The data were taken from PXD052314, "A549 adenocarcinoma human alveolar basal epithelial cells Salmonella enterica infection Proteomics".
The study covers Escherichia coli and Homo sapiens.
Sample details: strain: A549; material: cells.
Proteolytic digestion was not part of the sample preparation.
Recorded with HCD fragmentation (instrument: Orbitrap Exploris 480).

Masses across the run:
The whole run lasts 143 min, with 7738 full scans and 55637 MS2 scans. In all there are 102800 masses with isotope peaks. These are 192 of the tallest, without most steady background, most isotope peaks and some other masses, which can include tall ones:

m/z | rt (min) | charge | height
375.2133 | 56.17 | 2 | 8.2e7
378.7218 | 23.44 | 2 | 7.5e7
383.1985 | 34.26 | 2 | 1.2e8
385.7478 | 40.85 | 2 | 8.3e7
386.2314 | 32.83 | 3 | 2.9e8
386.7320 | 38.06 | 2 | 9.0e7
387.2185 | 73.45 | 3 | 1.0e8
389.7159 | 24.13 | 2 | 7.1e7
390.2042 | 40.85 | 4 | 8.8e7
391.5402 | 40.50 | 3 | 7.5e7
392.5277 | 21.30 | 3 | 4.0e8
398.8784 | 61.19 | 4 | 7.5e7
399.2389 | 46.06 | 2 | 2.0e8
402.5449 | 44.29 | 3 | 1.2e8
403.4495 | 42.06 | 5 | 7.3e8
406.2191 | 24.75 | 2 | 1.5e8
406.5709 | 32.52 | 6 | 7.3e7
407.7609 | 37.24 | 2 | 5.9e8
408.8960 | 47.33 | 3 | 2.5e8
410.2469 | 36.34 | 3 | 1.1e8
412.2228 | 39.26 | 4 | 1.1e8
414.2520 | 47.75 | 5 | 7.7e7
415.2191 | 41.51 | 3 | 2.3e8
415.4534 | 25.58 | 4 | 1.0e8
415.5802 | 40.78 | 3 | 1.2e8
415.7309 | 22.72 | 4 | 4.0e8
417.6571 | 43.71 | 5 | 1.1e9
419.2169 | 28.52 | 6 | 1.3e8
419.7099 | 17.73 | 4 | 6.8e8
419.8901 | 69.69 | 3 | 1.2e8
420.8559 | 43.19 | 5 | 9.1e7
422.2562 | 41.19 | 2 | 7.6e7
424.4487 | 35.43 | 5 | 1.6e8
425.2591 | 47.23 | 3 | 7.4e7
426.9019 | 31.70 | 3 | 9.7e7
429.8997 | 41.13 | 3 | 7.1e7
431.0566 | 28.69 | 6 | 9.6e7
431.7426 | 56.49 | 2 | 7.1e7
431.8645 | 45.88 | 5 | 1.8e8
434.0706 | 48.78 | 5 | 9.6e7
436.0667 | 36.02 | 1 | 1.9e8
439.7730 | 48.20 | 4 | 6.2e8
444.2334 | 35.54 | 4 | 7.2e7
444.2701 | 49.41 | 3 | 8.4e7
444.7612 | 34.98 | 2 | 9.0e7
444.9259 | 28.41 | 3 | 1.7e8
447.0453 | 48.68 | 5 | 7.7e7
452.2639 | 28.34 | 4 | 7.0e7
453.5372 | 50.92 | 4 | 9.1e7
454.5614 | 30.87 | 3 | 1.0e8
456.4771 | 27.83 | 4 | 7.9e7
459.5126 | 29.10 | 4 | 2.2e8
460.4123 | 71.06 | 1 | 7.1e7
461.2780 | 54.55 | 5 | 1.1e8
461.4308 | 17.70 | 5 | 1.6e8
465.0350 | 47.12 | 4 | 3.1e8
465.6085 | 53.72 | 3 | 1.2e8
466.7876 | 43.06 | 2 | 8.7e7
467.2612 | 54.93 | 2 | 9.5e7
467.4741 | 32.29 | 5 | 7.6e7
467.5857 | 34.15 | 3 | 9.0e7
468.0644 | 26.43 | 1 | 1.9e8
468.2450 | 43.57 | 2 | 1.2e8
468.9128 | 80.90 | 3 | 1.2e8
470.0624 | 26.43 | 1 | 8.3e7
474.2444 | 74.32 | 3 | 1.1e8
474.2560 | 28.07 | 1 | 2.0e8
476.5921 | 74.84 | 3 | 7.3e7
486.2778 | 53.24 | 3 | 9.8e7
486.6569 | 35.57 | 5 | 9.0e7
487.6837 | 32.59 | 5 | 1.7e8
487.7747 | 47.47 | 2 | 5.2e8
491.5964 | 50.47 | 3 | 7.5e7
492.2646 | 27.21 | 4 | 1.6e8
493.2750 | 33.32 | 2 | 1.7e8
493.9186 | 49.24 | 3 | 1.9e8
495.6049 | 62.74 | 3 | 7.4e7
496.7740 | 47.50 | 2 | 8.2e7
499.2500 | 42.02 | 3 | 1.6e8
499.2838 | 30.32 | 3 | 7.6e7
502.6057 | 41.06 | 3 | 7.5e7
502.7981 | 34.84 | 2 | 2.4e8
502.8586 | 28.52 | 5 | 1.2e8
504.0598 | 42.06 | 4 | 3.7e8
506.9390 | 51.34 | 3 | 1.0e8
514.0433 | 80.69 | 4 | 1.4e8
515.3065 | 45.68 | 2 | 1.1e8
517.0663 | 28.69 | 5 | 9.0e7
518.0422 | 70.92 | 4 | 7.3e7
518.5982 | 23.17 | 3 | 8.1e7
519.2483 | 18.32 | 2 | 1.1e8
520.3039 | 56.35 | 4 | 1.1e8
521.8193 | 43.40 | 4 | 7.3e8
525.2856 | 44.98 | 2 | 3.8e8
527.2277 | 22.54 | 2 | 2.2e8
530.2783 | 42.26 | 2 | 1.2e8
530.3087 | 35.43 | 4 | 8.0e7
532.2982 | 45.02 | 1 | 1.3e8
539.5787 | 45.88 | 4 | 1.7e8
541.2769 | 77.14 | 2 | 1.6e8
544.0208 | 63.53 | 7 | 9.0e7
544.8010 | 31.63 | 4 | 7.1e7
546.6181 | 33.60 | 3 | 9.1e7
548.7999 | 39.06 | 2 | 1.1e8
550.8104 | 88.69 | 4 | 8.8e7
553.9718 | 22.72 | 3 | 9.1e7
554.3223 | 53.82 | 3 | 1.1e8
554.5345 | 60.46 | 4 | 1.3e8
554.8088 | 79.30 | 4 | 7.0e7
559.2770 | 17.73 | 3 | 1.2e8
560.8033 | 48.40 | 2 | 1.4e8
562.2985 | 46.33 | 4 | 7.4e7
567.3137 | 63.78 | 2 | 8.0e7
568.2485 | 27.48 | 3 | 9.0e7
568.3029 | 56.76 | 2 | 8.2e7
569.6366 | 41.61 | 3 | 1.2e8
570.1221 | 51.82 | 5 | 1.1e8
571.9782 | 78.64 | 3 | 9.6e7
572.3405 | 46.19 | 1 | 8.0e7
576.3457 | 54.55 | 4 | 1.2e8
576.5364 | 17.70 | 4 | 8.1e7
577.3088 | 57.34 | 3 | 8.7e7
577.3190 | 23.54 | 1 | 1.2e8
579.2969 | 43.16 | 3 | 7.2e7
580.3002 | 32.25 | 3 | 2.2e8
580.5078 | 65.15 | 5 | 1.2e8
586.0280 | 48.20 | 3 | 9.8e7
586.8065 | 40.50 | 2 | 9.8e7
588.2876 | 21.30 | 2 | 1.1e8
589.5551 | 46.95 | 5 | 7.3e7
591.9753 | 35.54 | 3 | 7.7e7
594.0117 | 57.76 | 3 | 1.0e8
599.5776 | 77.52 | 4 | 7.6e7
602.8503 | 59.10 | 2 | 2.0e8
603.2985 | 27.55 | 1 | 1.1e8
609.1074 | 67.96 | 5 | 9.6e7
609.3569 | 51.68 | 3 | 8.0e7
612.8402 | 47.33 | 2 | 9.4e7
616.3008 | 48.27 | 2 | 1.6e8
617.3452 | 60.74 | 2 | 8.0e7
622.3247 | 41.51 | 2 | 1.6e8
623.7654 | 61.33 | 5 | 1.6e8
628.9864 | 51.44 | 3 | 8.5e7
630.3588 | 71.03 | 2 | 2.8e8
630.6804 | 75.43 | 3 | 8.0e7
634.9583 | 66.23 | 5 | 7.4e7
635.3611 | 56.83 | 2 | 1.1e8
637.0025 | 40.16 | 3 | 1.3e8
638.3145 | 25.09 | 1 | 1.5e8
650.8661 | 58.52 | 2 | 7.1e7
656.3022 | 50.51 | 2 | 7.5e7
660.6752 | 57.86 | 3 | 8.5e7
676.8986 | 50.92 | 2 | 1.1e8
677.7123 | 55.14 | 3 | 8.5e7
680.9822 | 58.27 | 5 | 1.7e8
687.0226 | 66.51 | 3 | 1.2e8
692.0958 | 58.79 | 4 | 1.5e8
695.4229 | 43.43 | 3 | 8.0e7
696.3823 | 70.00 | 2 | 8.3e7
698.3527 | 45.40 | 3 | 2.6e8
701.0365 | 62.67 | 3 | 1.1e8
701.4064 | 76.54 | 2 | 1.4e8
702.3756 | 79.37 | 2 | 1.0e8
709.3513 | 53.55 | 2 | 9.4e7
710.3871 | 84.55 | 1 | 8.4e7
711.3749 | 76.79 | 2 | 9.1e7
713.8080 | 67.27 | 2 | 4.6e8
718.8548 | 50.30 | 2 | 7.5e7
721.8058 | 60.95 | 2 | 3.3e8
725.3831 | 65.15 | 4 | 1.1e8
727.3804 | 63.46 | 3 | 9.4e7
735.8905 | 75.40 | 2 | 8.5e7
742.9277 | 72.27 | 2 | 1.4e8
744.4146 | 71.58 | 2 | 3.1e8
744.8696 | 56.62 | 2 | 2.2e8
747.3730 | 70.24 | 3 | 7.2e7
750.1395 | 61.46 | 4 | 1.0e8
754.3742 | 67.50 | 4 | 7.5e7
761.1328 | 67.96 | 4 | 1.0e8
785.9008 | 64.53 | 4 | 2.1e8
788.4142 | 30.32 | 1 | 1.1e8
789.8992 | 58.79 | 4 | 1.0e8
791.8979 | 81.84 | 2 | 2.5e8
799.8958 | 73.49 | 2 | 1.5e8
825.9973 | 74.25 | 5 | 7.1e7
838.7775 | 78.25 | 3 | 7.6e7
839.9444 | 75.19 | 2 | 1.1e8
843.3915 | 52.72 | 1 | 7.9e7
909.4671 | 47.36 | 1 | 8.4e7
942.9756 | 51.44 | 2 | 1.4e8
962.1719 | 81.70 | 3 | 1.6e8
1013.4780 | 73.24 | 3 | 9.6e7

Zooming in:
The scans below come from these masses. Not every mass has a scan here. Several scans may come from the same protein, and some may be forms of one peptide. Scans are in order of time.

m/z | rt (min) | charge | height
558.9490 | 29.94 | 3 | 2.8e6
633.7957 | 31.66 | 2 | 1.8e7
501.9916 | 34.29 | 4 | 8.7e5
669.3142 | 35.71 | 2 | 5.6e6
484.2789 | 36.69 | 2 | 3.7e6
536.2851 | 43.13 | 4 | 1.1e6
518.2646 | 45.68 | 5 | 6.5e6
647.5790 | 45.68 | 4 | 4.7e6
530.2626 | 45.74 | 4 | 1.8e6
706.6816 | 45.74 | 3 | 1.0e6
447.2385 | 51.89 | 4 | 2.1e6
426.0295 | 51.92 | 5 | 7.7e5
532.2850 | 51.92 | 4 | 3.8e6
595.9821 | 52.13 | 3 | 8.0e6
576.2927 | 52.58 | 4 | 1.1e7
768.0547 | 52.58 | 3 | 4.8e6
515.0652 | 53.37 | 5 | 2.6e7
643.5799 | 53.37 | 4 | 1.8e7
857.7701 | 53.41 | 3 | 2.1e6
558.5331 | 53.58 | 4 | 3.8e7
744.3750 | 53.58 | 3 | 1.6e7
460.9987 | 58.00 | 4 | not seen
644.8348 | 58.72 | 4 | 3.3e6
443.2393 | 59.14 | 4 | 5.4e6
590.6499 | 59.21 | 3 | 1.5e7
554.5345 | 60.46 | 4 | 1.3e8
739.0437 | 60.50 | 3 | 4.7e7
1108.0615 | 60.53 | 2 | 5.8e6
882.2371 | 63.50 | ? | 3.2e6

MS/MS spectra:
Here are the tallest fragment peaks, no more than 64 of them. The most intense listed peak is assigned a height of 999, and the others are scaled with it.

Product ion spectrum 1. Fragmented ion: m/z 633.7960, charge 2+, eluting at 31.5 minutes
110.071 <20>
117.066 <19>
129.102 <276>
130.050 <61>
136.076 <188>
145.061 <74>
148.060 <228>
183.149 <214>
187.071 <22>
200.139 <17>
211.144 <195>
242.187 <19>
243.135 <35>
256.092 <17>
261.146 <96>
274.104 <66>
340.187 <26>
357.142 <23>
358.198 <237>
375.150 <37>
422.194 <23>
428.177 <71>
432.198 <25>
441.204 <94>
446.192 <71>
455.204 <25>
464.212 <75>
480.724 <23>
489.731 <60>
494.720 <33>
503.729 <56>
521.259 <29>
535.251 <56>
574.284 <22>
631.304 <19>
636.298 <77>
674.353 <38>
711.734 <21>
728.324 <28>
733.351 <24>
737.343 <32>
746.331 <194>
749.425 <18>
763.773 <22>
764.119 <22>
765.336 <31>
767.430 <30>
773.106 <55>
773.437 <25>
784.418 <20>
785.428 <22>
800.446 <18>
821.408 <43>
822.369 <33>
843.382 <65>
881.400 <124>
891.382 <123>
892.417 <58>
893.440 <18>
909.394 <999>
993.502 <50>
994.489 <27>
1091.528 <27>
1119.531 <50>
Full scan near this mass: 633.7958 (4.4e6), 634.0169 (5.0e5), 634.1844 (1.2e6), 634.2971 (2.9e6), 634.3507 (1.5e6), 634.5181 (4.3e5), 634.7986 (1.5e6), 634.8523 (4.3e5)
Peak assignments:
ion	m/z
y1	148.060
y2	261.146
y3	358.198
y4	521.259
y5	636.298
y7	821.408
y9	993.502
b2	145.061
b3	274.104
b4	375.150
b5	446.192
b6	574.284
b7	631.304
b8	746.331
b9	909.394
b9^2	455.204
b10^2	503.729
b11	1119.531
y1-18	130.050
y2-18	243.135
y3-18	340.187
b3-18	256.092
b4-18	357.142
b5-18	428.177
b8-18	728.324
b9-18	891.382
b10-18^2	494.720
a2	117.066
a9	881.400
PL-28 internal	183.149
GE internal	187.071
AK internal	200.139
PL internal	211.144
KGDY internal	464.212
Y immonium	136.076
Plausible peptides:
* SGETAKGDYPLE (prob. 99%)

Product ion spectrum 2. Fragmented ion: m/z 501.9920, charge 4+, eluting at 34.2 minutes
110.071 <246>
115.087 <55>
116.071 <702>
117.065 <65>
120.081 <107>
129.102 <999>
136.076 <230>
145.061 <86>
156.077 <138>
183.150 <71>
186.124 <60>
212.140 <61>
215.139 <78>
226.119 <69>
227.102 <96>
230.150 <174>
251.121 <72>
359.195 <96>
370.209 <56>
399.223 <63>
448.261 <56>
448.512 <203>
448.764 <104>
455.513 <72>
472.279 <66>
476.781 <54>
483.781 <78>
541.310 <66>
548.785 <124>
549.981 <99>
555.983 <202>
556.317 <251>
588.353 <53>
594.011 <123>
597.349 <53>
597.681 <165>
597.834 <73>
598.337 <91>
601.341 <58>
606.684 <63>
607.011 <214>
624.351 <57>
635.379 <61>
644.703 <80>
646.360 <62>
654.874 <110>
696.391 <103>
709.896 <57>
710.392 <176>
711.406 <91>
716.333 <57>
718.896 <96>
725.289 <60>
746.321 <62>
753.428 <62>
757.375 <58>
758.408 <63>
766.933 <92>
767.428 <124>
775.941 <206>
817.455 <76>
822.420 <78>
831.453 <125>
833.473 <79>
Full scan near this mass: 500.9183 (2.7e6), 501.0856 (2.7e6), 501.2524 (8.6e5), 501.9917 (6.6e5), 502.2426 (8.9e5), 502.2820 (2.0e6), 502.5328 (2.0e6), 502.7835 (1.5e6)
Peak assignments:
ion	m/z
y1	156.077
y6	757.375
y9^2	548.785
y12^2	716.333
b2	145.061
b8	746.321
y7-64	822.420
a2	117.065
H immonium	110.071
Y immonium	136.076
Plausible peptides:
* SGETAKGDYPLEAVRM(ox)QH (prob. 90%)

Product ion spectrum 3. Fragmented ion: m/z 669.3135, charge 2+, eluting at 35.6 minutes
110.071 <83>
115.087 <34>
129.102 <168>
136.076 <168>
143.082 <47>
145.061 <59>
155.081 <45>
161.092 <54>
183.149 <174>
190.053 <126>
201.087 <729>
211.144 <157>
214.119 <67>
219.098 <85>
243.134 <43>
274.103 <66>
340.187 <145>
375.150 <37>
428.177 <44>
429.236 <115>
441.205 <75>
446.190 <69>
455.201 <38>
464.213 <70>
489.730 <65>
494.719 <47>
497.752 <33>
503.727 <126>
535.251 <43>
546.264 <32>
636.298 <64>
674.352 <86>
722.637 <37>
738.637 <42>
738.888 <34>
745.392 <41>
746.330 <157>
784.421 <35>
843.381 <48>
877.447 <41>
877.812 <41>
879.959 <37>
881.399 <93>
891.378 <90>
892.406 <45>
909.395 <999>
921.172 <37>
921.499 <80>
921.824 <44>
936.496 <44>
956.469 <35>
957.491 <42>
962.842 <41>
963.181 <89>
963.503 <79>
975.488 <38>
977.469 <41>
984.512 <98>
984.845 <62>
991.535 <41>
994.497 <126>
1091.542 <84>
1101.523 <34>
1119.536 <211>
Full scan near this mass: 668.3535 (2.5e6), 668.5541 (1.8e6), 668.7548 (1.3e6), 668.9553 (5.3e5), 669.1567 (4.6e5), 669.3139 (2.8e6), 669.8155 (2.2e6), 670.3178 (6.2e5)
Relative to scan 1, this peptide measures about 71.03 Da heavier. Shared peaks include scan 1's b3, b4, b5, b8, b9, b9^2, b10^2 and b11. Shifted by that mass: scan 1's y1 to 219.098 (y2 here), y3 to 429.236 (y4 here).
Peak assignments:
ion	m/z
y2	219.098
y4	429.236
b2	145.061
b3	274.103
b4	375.150
b5	446.190
b8	746.330
b9	909.395
b9^2	455.201
b10^2	503.727
b11	1119.536
y2-18	201.087
b5-18	428.177
b9-18	891.378
b10-18^2	494.719
b11-18	1101.523
a9	881.399
a11	1091.542
PL-28 internal	183.149
PL internal	211.144
LE internal	243.134
PLE internal	340.187
KGDY internal	464.213
Y immonium	136.076
Plausible peptides:
* SGETAKGDYPLEA (prob. 99%)

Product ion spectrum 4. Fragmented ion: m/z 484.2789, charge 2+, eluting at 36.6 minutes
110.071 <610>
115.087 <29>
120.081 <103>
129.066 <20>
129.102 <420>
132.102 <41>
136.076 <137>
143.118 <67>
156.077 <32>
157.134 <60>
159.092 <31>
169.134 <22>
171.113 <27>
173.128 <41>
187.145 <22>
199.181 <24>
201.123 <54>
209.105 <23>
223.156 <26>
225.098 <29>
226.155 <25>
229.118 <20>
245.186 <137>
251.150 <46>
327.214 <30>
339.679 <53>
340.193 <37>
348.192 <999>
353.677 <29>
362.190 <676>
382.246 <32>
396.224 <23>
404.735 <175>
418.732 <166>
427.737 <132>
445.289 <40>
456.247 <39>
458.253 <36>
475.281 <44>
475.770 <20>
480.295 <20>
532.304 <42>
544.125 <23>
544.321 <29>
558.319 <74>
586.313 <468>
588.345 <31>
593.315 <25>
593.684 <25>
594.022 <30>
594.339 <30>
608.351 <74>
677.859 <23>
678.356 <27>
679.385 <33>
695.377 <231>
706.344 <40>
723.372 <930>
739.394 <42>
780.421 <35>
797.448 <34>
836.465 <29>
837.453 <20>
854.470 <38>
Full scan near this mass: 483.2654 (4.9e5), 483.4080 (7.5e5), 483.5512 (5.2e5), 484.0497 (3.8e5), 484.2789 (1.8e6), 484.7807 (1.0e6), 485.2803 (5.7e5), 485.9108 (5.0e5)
Peak assignments:
ion	m/z
y1	132.102
y2	245.186
y3	382.246
y6	797.448
b2	171.113
b3	327.214
b4	458.253
b5	586.313
b6	723.372
b6^2	362.190
b7^2	418.732
y6-17	780.421
b6-17	706.344
b6-17^2	353.677
a2	143.118
a5	558.319
a6	695.377
precursor-17^2	475.770
HL-28 internal	223.156
HL internal	251.150
H immonium	110.071
Plausible peptides:
* AVRMQHLI (prob. 90%)

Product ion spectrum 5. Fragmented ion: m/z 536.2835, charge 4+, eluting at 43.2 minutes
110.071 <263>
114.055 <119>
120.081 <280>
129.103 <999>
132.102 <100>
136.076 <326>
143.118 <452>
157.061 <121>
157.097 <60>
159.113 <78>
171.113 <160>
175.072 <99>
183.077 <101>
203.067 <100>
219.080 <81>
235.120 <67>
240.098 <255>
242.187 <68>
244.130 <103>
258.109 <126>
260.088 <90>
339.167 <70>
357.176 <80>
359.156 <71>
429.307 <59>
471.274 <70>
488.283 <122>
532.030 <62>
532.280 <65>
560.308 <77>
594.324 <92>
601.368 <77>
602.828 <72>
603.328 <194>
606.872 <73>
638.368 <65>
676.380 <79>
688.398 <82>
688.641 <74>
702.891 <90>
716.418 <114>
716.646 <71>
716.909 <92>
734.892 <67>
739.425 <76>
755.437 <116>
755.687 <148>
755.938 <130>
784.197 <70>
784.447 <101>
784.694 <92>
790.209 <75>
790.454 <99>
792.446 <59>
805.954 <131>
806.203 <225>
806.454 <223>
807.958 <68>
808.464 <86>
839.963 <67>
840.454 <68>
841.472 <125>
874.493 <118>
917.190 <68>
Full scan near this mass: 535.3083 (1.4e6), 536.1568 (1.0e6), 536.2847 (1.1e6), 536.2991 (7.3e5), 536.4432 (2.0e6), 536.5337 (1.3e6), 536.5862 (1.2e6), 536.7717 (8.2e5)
Peak assignments:
ion	m/z
y4	488.283
y5	601.368
y12^2	734.892
y14^2	839.963
y14^3	560.308
y12-64^2	702.891
y14-64^2	807.958
precursor-17^4	532.030
H immonium	110.071
Y immonium	136.076
precursor-17^4 isotope	532.280
y14-64^2 isotope	808.464
Plausible peptides:
* KGDYPLEAVRM(ox)QHLIARE (prob. 60%)

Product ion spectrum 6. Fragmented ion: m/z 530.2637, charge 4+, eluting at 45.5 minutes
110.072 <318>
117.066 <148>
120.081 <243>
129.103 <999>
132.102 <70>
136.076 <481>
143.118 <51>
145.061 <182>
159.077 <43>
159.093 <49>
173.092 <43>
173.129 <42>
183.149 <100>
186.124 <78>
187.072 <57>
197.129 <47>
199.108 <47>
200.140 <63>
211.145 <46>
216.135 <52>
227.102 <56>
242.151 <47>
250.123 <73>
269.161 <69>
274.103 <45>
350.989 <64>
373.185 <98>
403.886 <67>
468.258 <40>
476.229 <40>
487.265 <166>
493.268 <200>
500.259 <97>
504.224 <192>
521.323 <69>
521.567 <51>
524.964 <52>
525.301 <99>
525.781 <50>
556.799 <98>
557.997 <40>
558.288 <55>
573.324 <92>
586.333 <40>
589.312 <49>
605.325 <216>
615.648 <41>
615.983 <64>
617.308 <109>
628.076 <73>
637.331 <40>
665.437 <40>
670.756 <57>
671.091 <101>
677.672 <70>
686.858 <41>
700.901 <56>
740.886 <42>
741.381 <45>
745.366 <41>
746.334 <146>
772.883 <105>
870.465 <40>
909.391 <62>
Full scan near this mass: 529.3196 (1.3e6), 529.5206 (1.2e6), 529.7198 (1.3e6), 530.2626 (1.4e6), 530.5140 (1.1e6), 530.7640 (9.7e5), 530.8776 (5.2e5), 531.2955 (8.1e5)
Compared with scan 2, the neutral mass is about 113.09 Da heavier. The peaks in common include scan 2's b2 and b8. Moved by the same mass, divided by the ion's charge: scan 2's y1 to 269.161 (y2 here), y6 to 870.465 (y7 here), y9^2 to 605.325 (y10^2 here), y12^2 to 772.883 (y13^2 here).
Peak assignments:
ion	m/z
y1	132.102
y2	269.161
y7	870.465
y8^2	500.259
y9^2	556.799
y10^2	605.325
y10^3	403.886
y11^2	686.858
y13^2	772.883
y14^3	558.288
y16^3	615.648
y18^3	677.672
b2	145.061
b3	274.103
b8	746.334
b9	909.391
y8-64^2	468.258
y10-64^2	573.324
y13-64^2	740.886
a2	117.066
H immonium	110.072
Y immonium	136.076
y16^3 isotope	615.983
y13-64^2 isotope	741.381
Plausible peptides:
* SGETAKGDYPLEAVRM(ox)QHL (prob. 99%)
Likely interfering peptide: SREMLQQSKILKVIRKNLVKKC/5 at m/z 529.32, with y2 250.123, b3 373.185, b4 504.224, b5 617.308, b6 745.366

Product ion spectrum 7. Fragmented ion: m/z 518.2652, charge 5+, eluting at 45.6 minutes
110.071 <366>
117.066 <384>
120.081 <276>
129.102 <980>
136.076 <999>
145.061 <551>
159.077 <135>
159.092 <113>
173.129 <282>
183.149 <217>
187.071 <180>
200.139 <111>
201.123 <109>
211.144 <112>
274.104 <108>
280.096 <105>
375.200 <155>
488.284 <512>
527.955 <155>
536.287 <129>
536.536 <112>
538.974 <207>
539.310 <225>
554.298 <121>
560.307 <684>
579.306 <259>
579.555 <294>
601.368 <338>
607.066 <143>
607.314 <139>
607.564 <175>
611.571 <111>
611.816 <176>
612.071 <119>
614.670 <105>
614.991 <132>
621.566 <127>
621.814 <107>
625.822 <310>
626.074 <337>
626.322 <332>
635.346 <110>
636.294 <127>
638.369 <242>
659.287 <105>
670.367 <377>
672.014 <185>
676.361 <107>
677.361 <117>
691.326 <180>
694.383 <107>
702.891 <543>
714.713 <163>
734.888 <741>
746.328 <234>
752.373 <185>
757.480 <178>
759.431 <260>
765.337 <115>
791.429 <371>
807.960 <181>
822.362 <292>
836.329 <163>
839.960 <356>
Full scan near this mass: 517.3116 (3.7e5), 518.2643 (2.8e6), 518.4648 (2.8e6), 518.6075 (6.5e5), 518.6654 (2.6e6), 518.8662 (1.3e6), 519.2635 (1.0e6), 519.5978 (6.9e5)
Relative to scan 6, this peptide measures about 469.26 Da heavier. Recurring here: that scan's b2, b3 and b8. Moved by the same mass, divided by the ion's charge: that scan's y1 to 601.368 (y5 here), y8^2 to 734.888 (y12^2 here), y9^2 to 791.429 (y13^2 here), y10^2 to 839.960 (y14^2 here), y10^3 to 560.307 (y14^3 here).
Peak assignments:
ion	m/z
y3	375.200
y4	488.284
y5	601.368
y11^2	670.367
y12^2	734.888
y13^2	791.429
y13^3	527.955
y14^2	839.960
y14^3	560.307
y15^3	614.670
y17^3	672.014
y18^3	714.713
b2	145.061
b3	274.104
b8	746.328
y11-64^2	638.369
y12-64^2	702.891
y13-64^2	759.431
y14-64^2	807.960
a2	117.066
GE-28 internal	159.077
PL-28 internal	183.149
GE internal	187.071
AK internal	200.139
PL internal	211.144
H immonium	110.071
Y immonium	136.076
Plausible peptides:
* SGETAKGDYPLEAVRM(ox)QHLIARE (prob. 99%)

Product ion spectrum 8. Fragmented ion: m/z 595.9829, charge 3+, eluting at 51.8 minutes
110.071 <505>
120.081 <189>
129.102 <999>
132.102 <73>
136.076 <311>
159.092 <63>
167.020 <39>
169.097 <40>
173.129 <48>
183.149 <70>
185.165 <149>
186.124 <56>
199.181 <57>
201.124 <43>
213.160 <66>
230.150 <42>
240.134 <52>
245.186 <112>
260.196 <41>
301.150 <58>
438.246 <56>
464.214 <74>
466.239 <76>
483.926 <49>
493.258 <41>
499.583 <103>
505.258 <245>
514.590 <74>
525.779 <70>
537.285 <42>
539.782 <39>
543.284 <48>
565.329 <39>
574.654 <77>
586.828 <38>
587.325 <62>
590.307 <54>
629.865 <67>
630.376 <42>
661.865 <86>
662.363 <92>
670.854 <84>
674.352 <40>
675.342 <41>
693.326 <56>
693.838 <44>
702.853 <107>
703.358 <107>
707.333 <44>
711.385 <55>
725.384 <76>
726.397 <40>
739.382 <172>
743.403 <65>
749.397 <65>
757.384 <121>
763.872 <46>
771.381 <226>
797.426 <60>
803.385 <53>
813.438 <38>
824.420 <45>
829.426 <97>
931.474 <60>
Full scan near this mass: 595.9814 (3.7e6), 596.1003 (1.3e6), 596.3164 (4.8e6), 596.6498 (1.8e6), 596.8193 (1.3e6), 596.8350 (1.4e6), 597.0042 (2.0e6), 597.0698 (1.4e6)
Compared with scan 4, this peptide measures about 818.38 Da heavier. Recurring here: scan 4's y1 and y2. Shifted by that mass, divided by the ion's charge: scan 4's b6^2 to 771.381 (b13^2 here).
Peak assignments:
ion	m/z
y1	132.102
y2	245.186
y6	813.438
y11^2	661.865
y12^2	743.403
y14^2	829.426
b2	186.124
b3	301.150
b4	464.214
b6	674.352
b12^2	702.853
b13^2	771.381
y11-64^2	629.865
y14-64^2	797.426
b2-17	169.097
precursor-64^3	574.654
precursor-17^3	590.307
H immonium	110.071
Y immonium	136.076
y11^2 isotope	662.363
b12^2 isotope	703.358
Plausible peptides:
* KGDYPLEAVRM(ox)QHLI (prob. 99%)

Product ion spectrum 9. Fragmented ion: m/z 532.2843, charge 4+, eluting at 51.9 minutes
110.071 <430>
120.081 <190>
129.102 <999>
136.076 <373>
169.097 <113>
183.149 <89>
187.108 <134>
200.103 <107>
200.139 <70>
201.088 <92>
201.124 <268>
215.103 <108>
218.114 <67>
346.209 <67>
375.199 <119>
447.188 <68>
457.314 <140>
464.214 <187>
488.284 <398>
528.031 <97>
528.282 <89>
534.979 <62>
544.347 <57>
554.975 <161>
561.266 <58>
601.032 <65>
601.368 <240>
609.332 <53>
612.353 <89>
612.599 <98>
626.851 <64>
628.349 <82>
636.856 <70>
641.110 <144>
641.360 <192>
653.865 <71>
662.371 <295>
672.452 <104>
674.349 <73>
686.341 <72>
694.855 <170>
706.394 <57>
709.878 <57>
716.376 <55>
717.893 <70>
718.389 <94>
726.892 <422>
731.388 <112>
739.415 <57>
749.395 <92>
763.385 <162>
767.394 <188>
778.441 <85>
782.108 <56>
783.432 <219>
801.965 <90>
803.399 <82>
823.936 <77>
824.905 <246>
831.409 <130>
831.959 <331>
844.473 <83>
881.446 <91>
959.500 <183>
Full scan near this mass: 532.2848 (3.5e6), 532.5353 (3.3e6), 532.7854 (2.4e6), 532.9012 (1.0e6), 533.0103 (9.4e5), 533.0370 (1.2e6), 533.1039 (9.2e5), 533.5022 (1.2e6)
Compared with scan 8, the neutral mass is about 340.18 Da heavier. The peaks in common include that scan's b4 and b6. Shifted by that mass, divided by the ion's charge: scan 8's y11^2 to 831.959 (y14^2 here).
Peak assignments:
ion	m/z
y3	375.199
y4	488.284
y5	601.368
y10^2	626.851
y11^2	662.371
y12^2	726.892
y13^2	783.432
y14^2	831.959
y14^3	554.975
y15^3	609.332
b4	464.214
b5	561.266
b6	674.349
b7	803.399
b12^2	694.855
b13^2	763.385
y12-18^2	717.893
b2-17	169.097
b4-17	447.188
b12-17^2	686.341
precursor-17^4	528.031
EA internal	201.088
H immonium	110.071
Y immonium	136.076
precursor-17^4 isotope	528.282
y12-18^2 isotope	718.389
Plausible peptides:
* KGDYPLEAVRMQHLIARE (prob. 99%)

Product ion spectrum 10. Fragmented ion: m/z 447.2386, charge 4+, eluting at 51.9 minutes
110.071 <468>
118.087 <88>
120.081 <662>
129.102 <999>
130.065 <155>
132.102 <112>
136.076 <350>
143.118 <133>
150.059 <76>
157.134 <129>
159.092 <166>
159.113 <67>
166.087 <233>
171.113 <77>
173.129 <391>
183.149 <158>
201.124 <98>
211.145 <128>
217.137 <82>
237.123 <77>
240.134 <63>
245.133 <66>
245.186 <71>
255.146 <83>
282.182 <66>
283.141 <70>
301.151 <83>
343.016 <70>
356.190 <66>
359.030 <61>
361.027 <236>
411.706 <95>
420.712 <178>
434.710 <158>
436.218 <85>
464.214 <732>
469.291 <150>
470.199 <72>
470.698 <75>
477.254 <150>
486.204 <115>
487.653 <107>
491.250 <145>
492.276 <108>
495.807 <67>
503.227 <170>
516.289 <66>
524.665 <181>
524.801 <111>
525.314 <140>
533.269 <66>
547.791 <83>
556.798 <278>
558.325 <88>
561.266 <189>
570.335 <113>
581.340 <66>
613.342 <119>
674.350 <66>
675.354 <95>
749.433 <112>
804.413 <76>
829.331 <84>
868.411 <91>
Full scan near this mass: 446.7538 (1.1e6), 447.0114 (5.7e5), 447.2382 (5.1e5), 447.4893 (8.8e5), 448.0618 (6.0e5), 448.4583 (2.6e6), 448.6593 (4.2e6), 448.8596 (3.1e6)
The same neutral mass as scan 8, at another charge and at about the same time. The peaks in common include that scan's b3, b4, b6, y1 and y2.
Peak assignments:
ion	m/z
y1	132.102
y2	245.186
y8^2	492.276
y9^2	556.798
y10^2	613.342
b3	301.151
b4	464.214
b5	561.266
b6	674.350
y9-64^2	524.801
y9-18^2	547.791
y10-64^2	581.340
b3-18	283.141
a4	436.218
a5	533.269
H immonium	110.071
Y immonium	136.076
Plausible peptides:
* KGDYPLEAVRM(ox)QHLI (prob. 99%)

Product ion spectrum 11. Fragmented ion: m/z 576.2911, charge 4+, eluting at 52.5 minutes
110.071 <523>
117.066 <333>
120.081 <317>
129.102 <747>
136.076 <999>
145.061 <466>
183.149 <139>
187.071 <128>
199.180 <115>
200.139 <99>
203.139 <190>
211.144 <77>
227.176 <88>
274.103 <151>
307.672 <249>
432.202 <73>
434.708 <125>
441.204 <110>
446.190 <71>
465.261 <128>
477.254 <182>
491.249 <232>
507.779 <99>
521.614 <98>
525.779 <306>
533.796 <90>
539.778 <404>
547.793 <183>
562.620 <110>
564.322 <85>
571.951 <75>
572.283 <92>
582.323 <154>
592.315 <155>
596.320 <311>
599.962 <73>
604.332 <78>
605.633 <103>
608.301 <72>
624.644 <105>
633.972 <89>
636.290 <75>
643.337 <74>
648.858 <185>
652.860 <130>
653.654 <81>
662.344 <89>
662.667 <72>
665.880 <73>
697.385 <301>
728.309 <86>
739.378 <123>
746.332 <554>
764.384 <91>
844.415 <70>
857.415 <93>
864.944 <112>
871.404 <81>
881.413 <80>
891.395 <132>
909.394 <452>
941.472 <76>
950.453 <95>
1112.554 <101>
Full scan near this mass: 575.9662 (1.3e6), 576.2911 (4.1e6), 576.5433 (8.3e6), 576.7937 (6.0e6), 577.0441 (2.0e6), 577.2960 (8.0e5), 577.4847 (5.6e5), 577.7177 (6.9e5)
Relative to scan 6, the neutral mass is about 184.11 Da heavier. The peaks in common include that scan's b2, b3, b8 and b9. Moved by the same mass, divided by the ion's charge: that scan's y8^2 to 592.315 (y10^2 here), y9^2 to 648.858 (y11^2 here), y10^2 to 697.385 (y12^2 here), y10^3 to 465.261 (y12^3 here), y13^2 to 864.944 (y15^2 here).
Peak assignments:
ion	m/z
y2	203.139
y10^2	592.315
y11^2	648.858
y12^2	697.385
y12^3	465.261
y15^2	864.944
y17^3	643.337
b2	145.061
b3	274.103
b5	446.190
b8	746.332
b9	909.394
a2	117.066
PL-28 internal	183.149
GE internal	187.071
LI-28 internal	199.180
AK internal	200.139
PL internal	211.144
LI internal	227.176
RM(ox)Q internal	432.202
H immonium	110.071
Y immonium	136.076
Plausible peptides:
* SGETAKGDYPLEAVRM(ox)QHLIA (prob. 99%)

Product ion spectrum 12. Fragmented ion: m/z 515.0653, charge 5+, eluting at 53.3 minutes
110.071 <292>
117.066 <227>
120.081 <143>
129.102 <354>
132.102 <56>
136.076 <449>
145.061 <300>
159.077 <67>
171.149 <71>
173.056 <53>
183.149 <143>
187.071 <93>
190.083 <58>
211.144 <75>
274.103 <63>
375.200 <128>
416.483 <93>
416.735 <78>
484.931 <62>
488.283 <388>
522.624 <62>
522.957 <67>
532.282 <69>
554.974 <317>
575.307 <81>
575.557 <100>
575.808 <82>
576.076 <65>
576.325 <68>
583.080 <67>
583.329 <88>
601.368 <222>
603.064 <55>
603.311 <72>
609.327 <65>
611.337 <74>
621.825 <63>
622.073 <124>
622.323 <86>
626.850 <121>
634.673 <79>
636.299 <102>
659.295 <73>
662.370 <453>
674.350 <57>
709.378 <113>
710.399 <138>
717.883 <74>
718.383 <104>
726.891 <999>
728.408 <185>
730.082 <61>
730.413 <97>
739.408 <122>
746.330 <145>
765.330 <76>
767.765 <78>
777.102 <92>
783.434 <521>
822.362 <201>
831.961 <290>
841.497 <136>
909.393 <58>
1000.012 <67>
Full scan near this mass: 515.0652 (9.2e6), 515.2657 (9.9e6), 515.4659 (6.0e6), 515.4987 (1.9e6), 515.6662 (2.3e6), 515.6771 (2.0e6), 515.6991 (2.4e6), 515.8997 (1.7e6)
Against scan 7, the neutral mass is about 16.00 Da lighter. Shared peaks include scan 7's b2, b3, b8, y3, y4 and y5. Shifted by that mass, divided by the ion's charge: scan 7's y11^2 to 662.370, y12^2 to 726.891, y13^2 to 783.434, y13^3 to 522.624, y14^2 to 831.961.
Peak assignments:
ion	m/z
y3	375.200
y4	488.283
y5	601.368
y10^2	626.850
y11^2	662.370
y12^2	726.891
y12^3	484.931
y13^2	783.434
y13^3	522.624
y14^2	831.961
y14^3	554.974
y15^3	609.327
y18^3	709.378
b2	145.061
b3	274.103
b8	746.330
b9	909.393
y12-18^2	717.883
y12-17^2	718.383
a2	117.066
GE-28 internal	159.077
GD internal	173.056
PL-28 internal	183.149
GE internal	187.071
PL internal	211.144
H immonium	110.071
Y immonium	136.076
y13^3 isotope	522.957
Plausible peptides:
* SGETAKGDYPLEAVRMQHLIARE (prob. 99%)

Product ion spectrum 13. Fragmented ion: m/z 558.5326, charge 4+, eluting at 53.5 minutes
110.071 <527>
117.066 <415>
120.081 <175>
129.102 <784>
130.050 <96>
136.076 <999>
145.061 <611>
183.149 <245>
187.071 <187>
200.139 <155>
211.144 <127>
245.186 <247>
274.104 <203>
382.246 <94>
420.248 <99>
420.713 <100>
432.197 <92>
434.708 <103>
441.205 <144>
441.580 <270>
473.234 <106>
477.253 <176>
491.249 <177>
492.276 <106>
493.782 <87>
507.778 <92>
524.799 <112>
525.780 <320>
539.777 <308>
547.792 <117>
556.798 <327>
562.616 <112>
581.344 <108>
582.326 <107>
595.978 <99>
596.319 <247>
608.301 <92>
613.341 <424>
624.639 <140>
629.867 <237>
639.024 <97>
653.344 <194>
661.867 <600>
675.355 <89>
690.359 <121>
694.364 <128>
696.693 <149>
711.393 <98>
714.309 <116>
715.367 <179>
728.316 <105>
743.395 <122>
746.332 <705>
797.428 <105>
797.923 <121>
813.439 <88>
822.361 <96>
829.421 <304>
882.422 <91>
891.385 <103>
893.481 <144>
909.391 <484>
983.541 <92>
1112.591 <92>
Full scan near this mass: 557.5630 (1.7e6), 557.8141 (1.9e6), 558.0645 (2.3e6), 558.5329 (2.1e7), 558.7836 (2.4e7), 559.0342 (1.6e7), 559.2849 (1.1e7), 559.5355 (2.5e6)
Against scan 11, this peptide measures about 71.03 Da lighter. Shared peaks include scan 11's b2, b3, b8 and b9. Moved by the same mass, divided by the ion's charge: that scan's y10^2 to 556.798 (y9^2 here), y11^2 to 613.341 (y10^2 here), y12^2 to 661.867 (y11^2 here), y12^3 to 441.580 (y11^3 here), y15^2 to 829.421 (y14^2 here).
Peak assignments:
ion	m/z
y2	245.186
y3	382.246
y6	813.439
y8	983.541
y8^2	492.276
y9	1112.591
y9^2	556.798
y10^2	613.341
y11^2	661.867
y11^3	441.580
y12^2	743.395
y14^2	829.421
y15^3	595.978
y17^3	653.344
y19^3	715.367
b2	145.061
b3	274.104
b8	746.332
b9	909.391
y9-64^2	524.799
y9-18^2	547.792
y10-64^2	581.344
y11-64^2	629.867
y14-64^2	797.428
b8-18	728.316
b9-18	891.385
a2	117.066
PL-28 internal	183.149
GE internal	187.071
AK internal	200.139
PL internal	211.144
H immonium	110.071
Y immonium	136.076
y14-64^2 isotope	797.923
Plausible peptides:
* SGETAKGDYPLEAVRM(ox)QHLI (prob. 99%)

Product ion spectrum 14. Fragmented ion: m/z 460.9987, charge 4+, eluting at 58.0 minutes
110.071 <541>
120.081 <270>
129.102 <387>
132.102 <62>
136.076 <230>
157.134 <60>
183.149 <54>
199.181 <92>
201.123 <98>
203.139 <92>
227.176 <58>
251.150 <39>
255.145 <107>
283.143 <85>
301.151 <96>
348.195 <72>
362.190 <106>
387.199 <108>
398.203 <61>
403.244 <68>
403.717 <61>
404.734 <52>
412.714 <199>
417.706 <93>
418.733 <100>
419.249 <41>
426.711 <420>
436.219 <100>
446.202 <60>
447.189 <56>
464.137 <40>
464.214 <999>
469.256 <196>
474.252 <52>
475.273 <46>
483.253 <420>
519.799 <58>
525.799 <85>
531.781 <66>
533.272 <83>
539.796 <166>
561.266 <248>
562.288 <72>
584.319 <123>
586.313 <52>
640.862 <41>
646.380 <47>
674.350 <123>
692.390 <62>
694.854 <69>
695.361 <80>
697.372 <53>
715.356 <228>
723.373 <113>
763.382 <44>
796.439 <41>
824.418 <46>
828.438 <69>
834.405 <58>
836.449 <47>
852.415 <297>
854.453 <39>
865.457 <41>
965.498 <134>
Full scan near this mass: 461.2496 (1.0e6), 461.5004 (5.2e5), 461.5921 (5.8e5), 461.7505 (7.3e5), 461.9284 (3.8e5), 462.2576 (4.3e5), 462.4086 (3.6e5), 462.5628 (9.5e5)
Compared with scan 9, this peptide measures about 285.14 Da lighter. The peaks in common include that scan's b4, b5, b6, b12^2 and b13^2. Moved by the same mass, divided by the ion's charge: scan 9's y4 to 203.139 (y2 here), y11^2 to 519.799 (y9^2 here), y12^2 to 584.319 (y10^2 here), y13^2 to 640.862 (y11^2 here).
Peak assignments:
ion	m/z
y2	203.139
y9^2	519.799
y10^2	584.319
y11^2	640.862
y14^2	828.438
b3	301.151
b4	464.214
b5	561.266
b6	674.350
b12^2	694.854
b13^2	763.382
y6-17	695.361
b3-18	283.143
b4-18	446.202
b4-17	447.189
a4	436.219
a5	533.272
H immonium	110.071
Y immonium	136.076
Plausible peptides:
* KGDYPLEAVRMQHLIA (prob. 99%)

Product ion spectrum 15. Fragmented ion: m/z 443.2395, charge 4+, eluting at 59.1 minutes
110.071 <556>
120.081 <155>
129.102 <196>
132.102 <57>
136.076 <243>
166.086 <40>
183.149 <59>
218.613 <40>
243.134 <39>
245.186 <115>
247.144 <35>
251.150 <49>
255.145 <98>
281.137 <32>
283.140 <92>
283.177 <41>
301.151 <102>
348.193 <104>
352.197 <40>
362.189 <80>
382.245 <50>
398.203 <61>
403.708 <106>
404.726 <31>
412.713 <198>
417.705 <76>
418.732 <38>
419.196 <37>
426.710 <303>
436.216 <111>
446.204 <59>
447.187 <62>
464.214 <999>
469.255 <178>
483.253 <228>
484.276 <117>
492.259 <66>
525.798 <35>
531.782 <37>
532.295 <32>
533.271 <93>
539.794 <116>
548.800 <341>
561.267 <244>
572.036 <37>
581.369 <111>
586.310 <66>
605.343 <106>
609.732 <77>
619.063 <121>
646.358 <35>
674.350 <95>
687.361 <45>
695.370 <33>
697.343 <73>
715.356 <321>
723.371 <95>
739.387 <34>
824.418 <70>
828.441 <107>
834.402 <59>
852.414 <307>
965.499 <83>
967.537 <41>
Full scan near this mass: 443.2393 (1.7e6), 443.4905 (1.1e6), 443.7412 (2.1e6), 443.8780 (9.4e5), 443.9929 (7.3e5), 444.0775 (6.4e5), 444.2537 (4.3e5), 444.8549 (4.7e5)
Relative to scan 10, this peptide measures about 16.00 Da lighter. Shared peaks include that scan's b3, b4, b5, b6, y1 and y2. Moved by the same mass, divided by the ion's charge: that scan's y8^2 to 484.276, y9^2 to 548.800, y10^2 to 605.343.
Peak assignments:
ion	m/z
y1	132.102
y2	245.186
y3	382.245
y8^2	484.276
y9^2	548.800
y10^2	605.343
b3	301.151
b4	464.214
b5	561.267
b5^2	281.137
b6	674.350
y4-17^2	247.144
y9-18^2	539.794
b3-18	283.140
b4-18	446.204
b4-17	447.187
a4	436.216
a5	533.271
a6	646.358
LE internal	243.134
HL internal	251.150
H immonium	110.071
Y immonium	136.076
Plausible peptides:
* KGDYPLEAVRMQHLI (prob. 99%)

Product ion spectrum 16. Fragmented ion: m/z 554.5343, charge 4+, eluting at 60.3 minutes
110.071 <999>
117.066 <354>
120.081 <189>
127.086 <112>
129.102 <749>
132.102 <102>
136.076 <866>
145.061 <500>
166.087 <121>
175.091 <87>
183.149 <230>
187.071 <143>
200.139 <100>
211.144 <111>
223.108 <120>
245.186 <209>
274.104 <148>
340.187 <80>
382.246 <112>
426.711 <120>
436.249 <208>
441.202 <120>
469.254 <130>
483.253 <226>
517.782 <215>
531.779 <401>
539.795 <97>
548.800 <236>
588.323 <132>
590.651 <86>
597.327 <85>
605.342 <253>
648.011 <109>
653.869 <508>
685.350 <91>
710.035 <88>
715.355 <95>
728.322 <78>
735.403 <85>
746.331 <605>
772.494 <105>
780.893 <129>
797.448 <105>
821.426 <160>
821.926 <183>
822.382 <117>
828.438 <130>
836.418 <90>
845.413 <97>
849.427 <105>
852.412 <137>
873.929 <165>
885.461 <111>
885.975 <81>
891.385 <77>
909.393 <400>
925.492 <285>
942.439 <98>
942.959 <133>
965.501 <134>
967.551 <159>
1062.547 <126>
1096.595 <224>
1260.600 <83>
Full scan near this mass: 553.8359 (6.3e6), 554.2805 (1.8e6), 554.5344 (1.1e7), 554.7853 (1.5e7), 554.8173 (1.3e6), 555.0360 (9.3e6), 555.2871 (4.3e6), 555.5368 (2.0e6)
Against scan 13, this peptide measures about 15.99 Da lighter. The peaks in common include scan 13's b2, b3, b8, b9, y2 and y3. Moved by the same mass, divided by the ion's charge: that scan's y6 to 797.448, y8 to 967.551, y9 to 1096.595, y9^2 to 548.800, y10^2 to 605.342.
Peak assignments:
ion	m/z
y1	132.102
y2	245.186
y3	382.246
y6	797.448
y8	967.551
y9	1096.595
y9^2	548.800
y10^2	605.342
y11^2	653.869
y11^3	436.249
y12^2	735.403
y14^2	821.426
y15^3	590.651
y17^3	648.011
y19^3	710.035
b2	145.061
b3	274.104
b8	746.331
b9	909.393
y9-18^2	539.795
b8-18	728.322
b9-18	891.385
a2	117.066
PL-28 internal	183.149
GE internal	187.071
AK internal	200.139
PL internal	211.144
PLE internal	340.187
H immonium	110.071
Y immonium	136.076
y14^2 isotope	821.926
Plausible peptides:
* SGETAKGDYPLEAVRMQHLI (prob. 99%)

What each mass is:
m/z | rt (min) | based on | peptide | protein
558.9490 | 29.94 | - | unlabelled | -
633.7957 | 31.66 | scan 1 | SGETAKGDYPLE | PKM
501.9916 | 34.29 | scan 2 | SGETAKGDYPLEAVRM(ox)QH | PKM
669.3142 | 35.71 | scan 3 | SGETAKGDYPLEA | PKM
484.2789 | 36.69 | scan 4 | AVRMQHLI | PKM
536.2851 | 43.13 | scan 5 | KGDYPLEAVRM(ox)QHLIARE (uncertain) | PKM, if the peptide is right
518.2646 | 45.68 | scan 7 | SGETAKGDYPLEAVRM(ox)QHLIARE | PKM
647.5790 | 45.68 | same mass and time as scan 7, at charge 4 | SGETAKGDYPLEAVRM(ox)QHLIARE | PKM
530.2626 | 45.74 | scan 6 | SGETAKGDYPLEAVRM(ox)QHL | PKM
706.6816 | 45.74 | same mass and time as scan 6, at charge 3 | SGETAKGDYPLEAVRM(ox)QHL | PKM
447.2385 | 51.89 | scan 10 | KGDYPLEAVRM(ox)QHLI | PKM
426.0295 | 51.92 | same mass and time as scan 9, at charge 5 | KGDYPLEAVRMQHLIARE | PKM
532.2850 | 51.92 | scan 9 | KGDYPLEAVRMQHLIARE | PKM
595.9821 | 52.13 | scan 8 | KGDYPLEAVRM(ox)QHLI | PKM
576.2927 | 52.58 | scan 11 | SGETAKGDYPLEAVRM(ox)QHLIA | PKM
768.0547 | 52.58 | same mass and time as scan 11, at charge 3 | SGETAKGDYPLEAVRM(ox)QHLIA | PKM
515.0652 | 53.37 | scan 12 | SGETAKGDYPLEAVRMQHLIARE | PKM
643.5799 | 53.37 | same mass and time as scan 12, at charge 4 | SGETAKGDYPLEAVRMQHLIARE | PKM
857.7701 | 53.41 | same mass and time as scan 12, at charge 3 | SGETAKGDYPLEAVRMQHLIARE | PKM
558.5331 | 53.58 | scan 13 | SGETAKGDYPLEAVRM(ox)QHLI | PKM
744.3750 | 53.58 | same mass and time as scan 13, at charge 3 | SGETAKGDYPLEAVRM(ox)QHLI | PKM
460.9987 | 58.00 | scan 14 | KGDYPLEAVRMQHLIA | PKM
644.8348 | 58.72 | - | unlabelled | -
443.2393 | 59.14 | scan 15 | KGDYPLEAVRMQHLI | PKM
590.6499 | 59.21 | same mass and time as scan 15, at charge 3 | KGDYPLEAVRMQHLI | PKM
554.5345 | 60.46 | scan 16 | SGETAKGDYPLEAVRMQHLI | PKM
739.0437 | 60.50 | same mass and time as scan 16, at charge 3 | SGETAKGDYPLEAVRMQHLI | PKM
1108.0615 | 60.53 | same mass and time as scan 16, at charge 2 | SGETAKGDYPLEAVRMQHLI | PKM
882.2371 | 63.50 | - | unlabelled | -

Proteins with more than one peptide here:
- Scans 1, 2, 3, 4, 6, 7, 8, 9, 10, 11, 12, 13, 14, 15 and 16: 11 peptides of Pyruvate kinase PKM (PKM, P14618). These scans cover residues 362-384 of its 531 residues. Scan 5 may belong here too.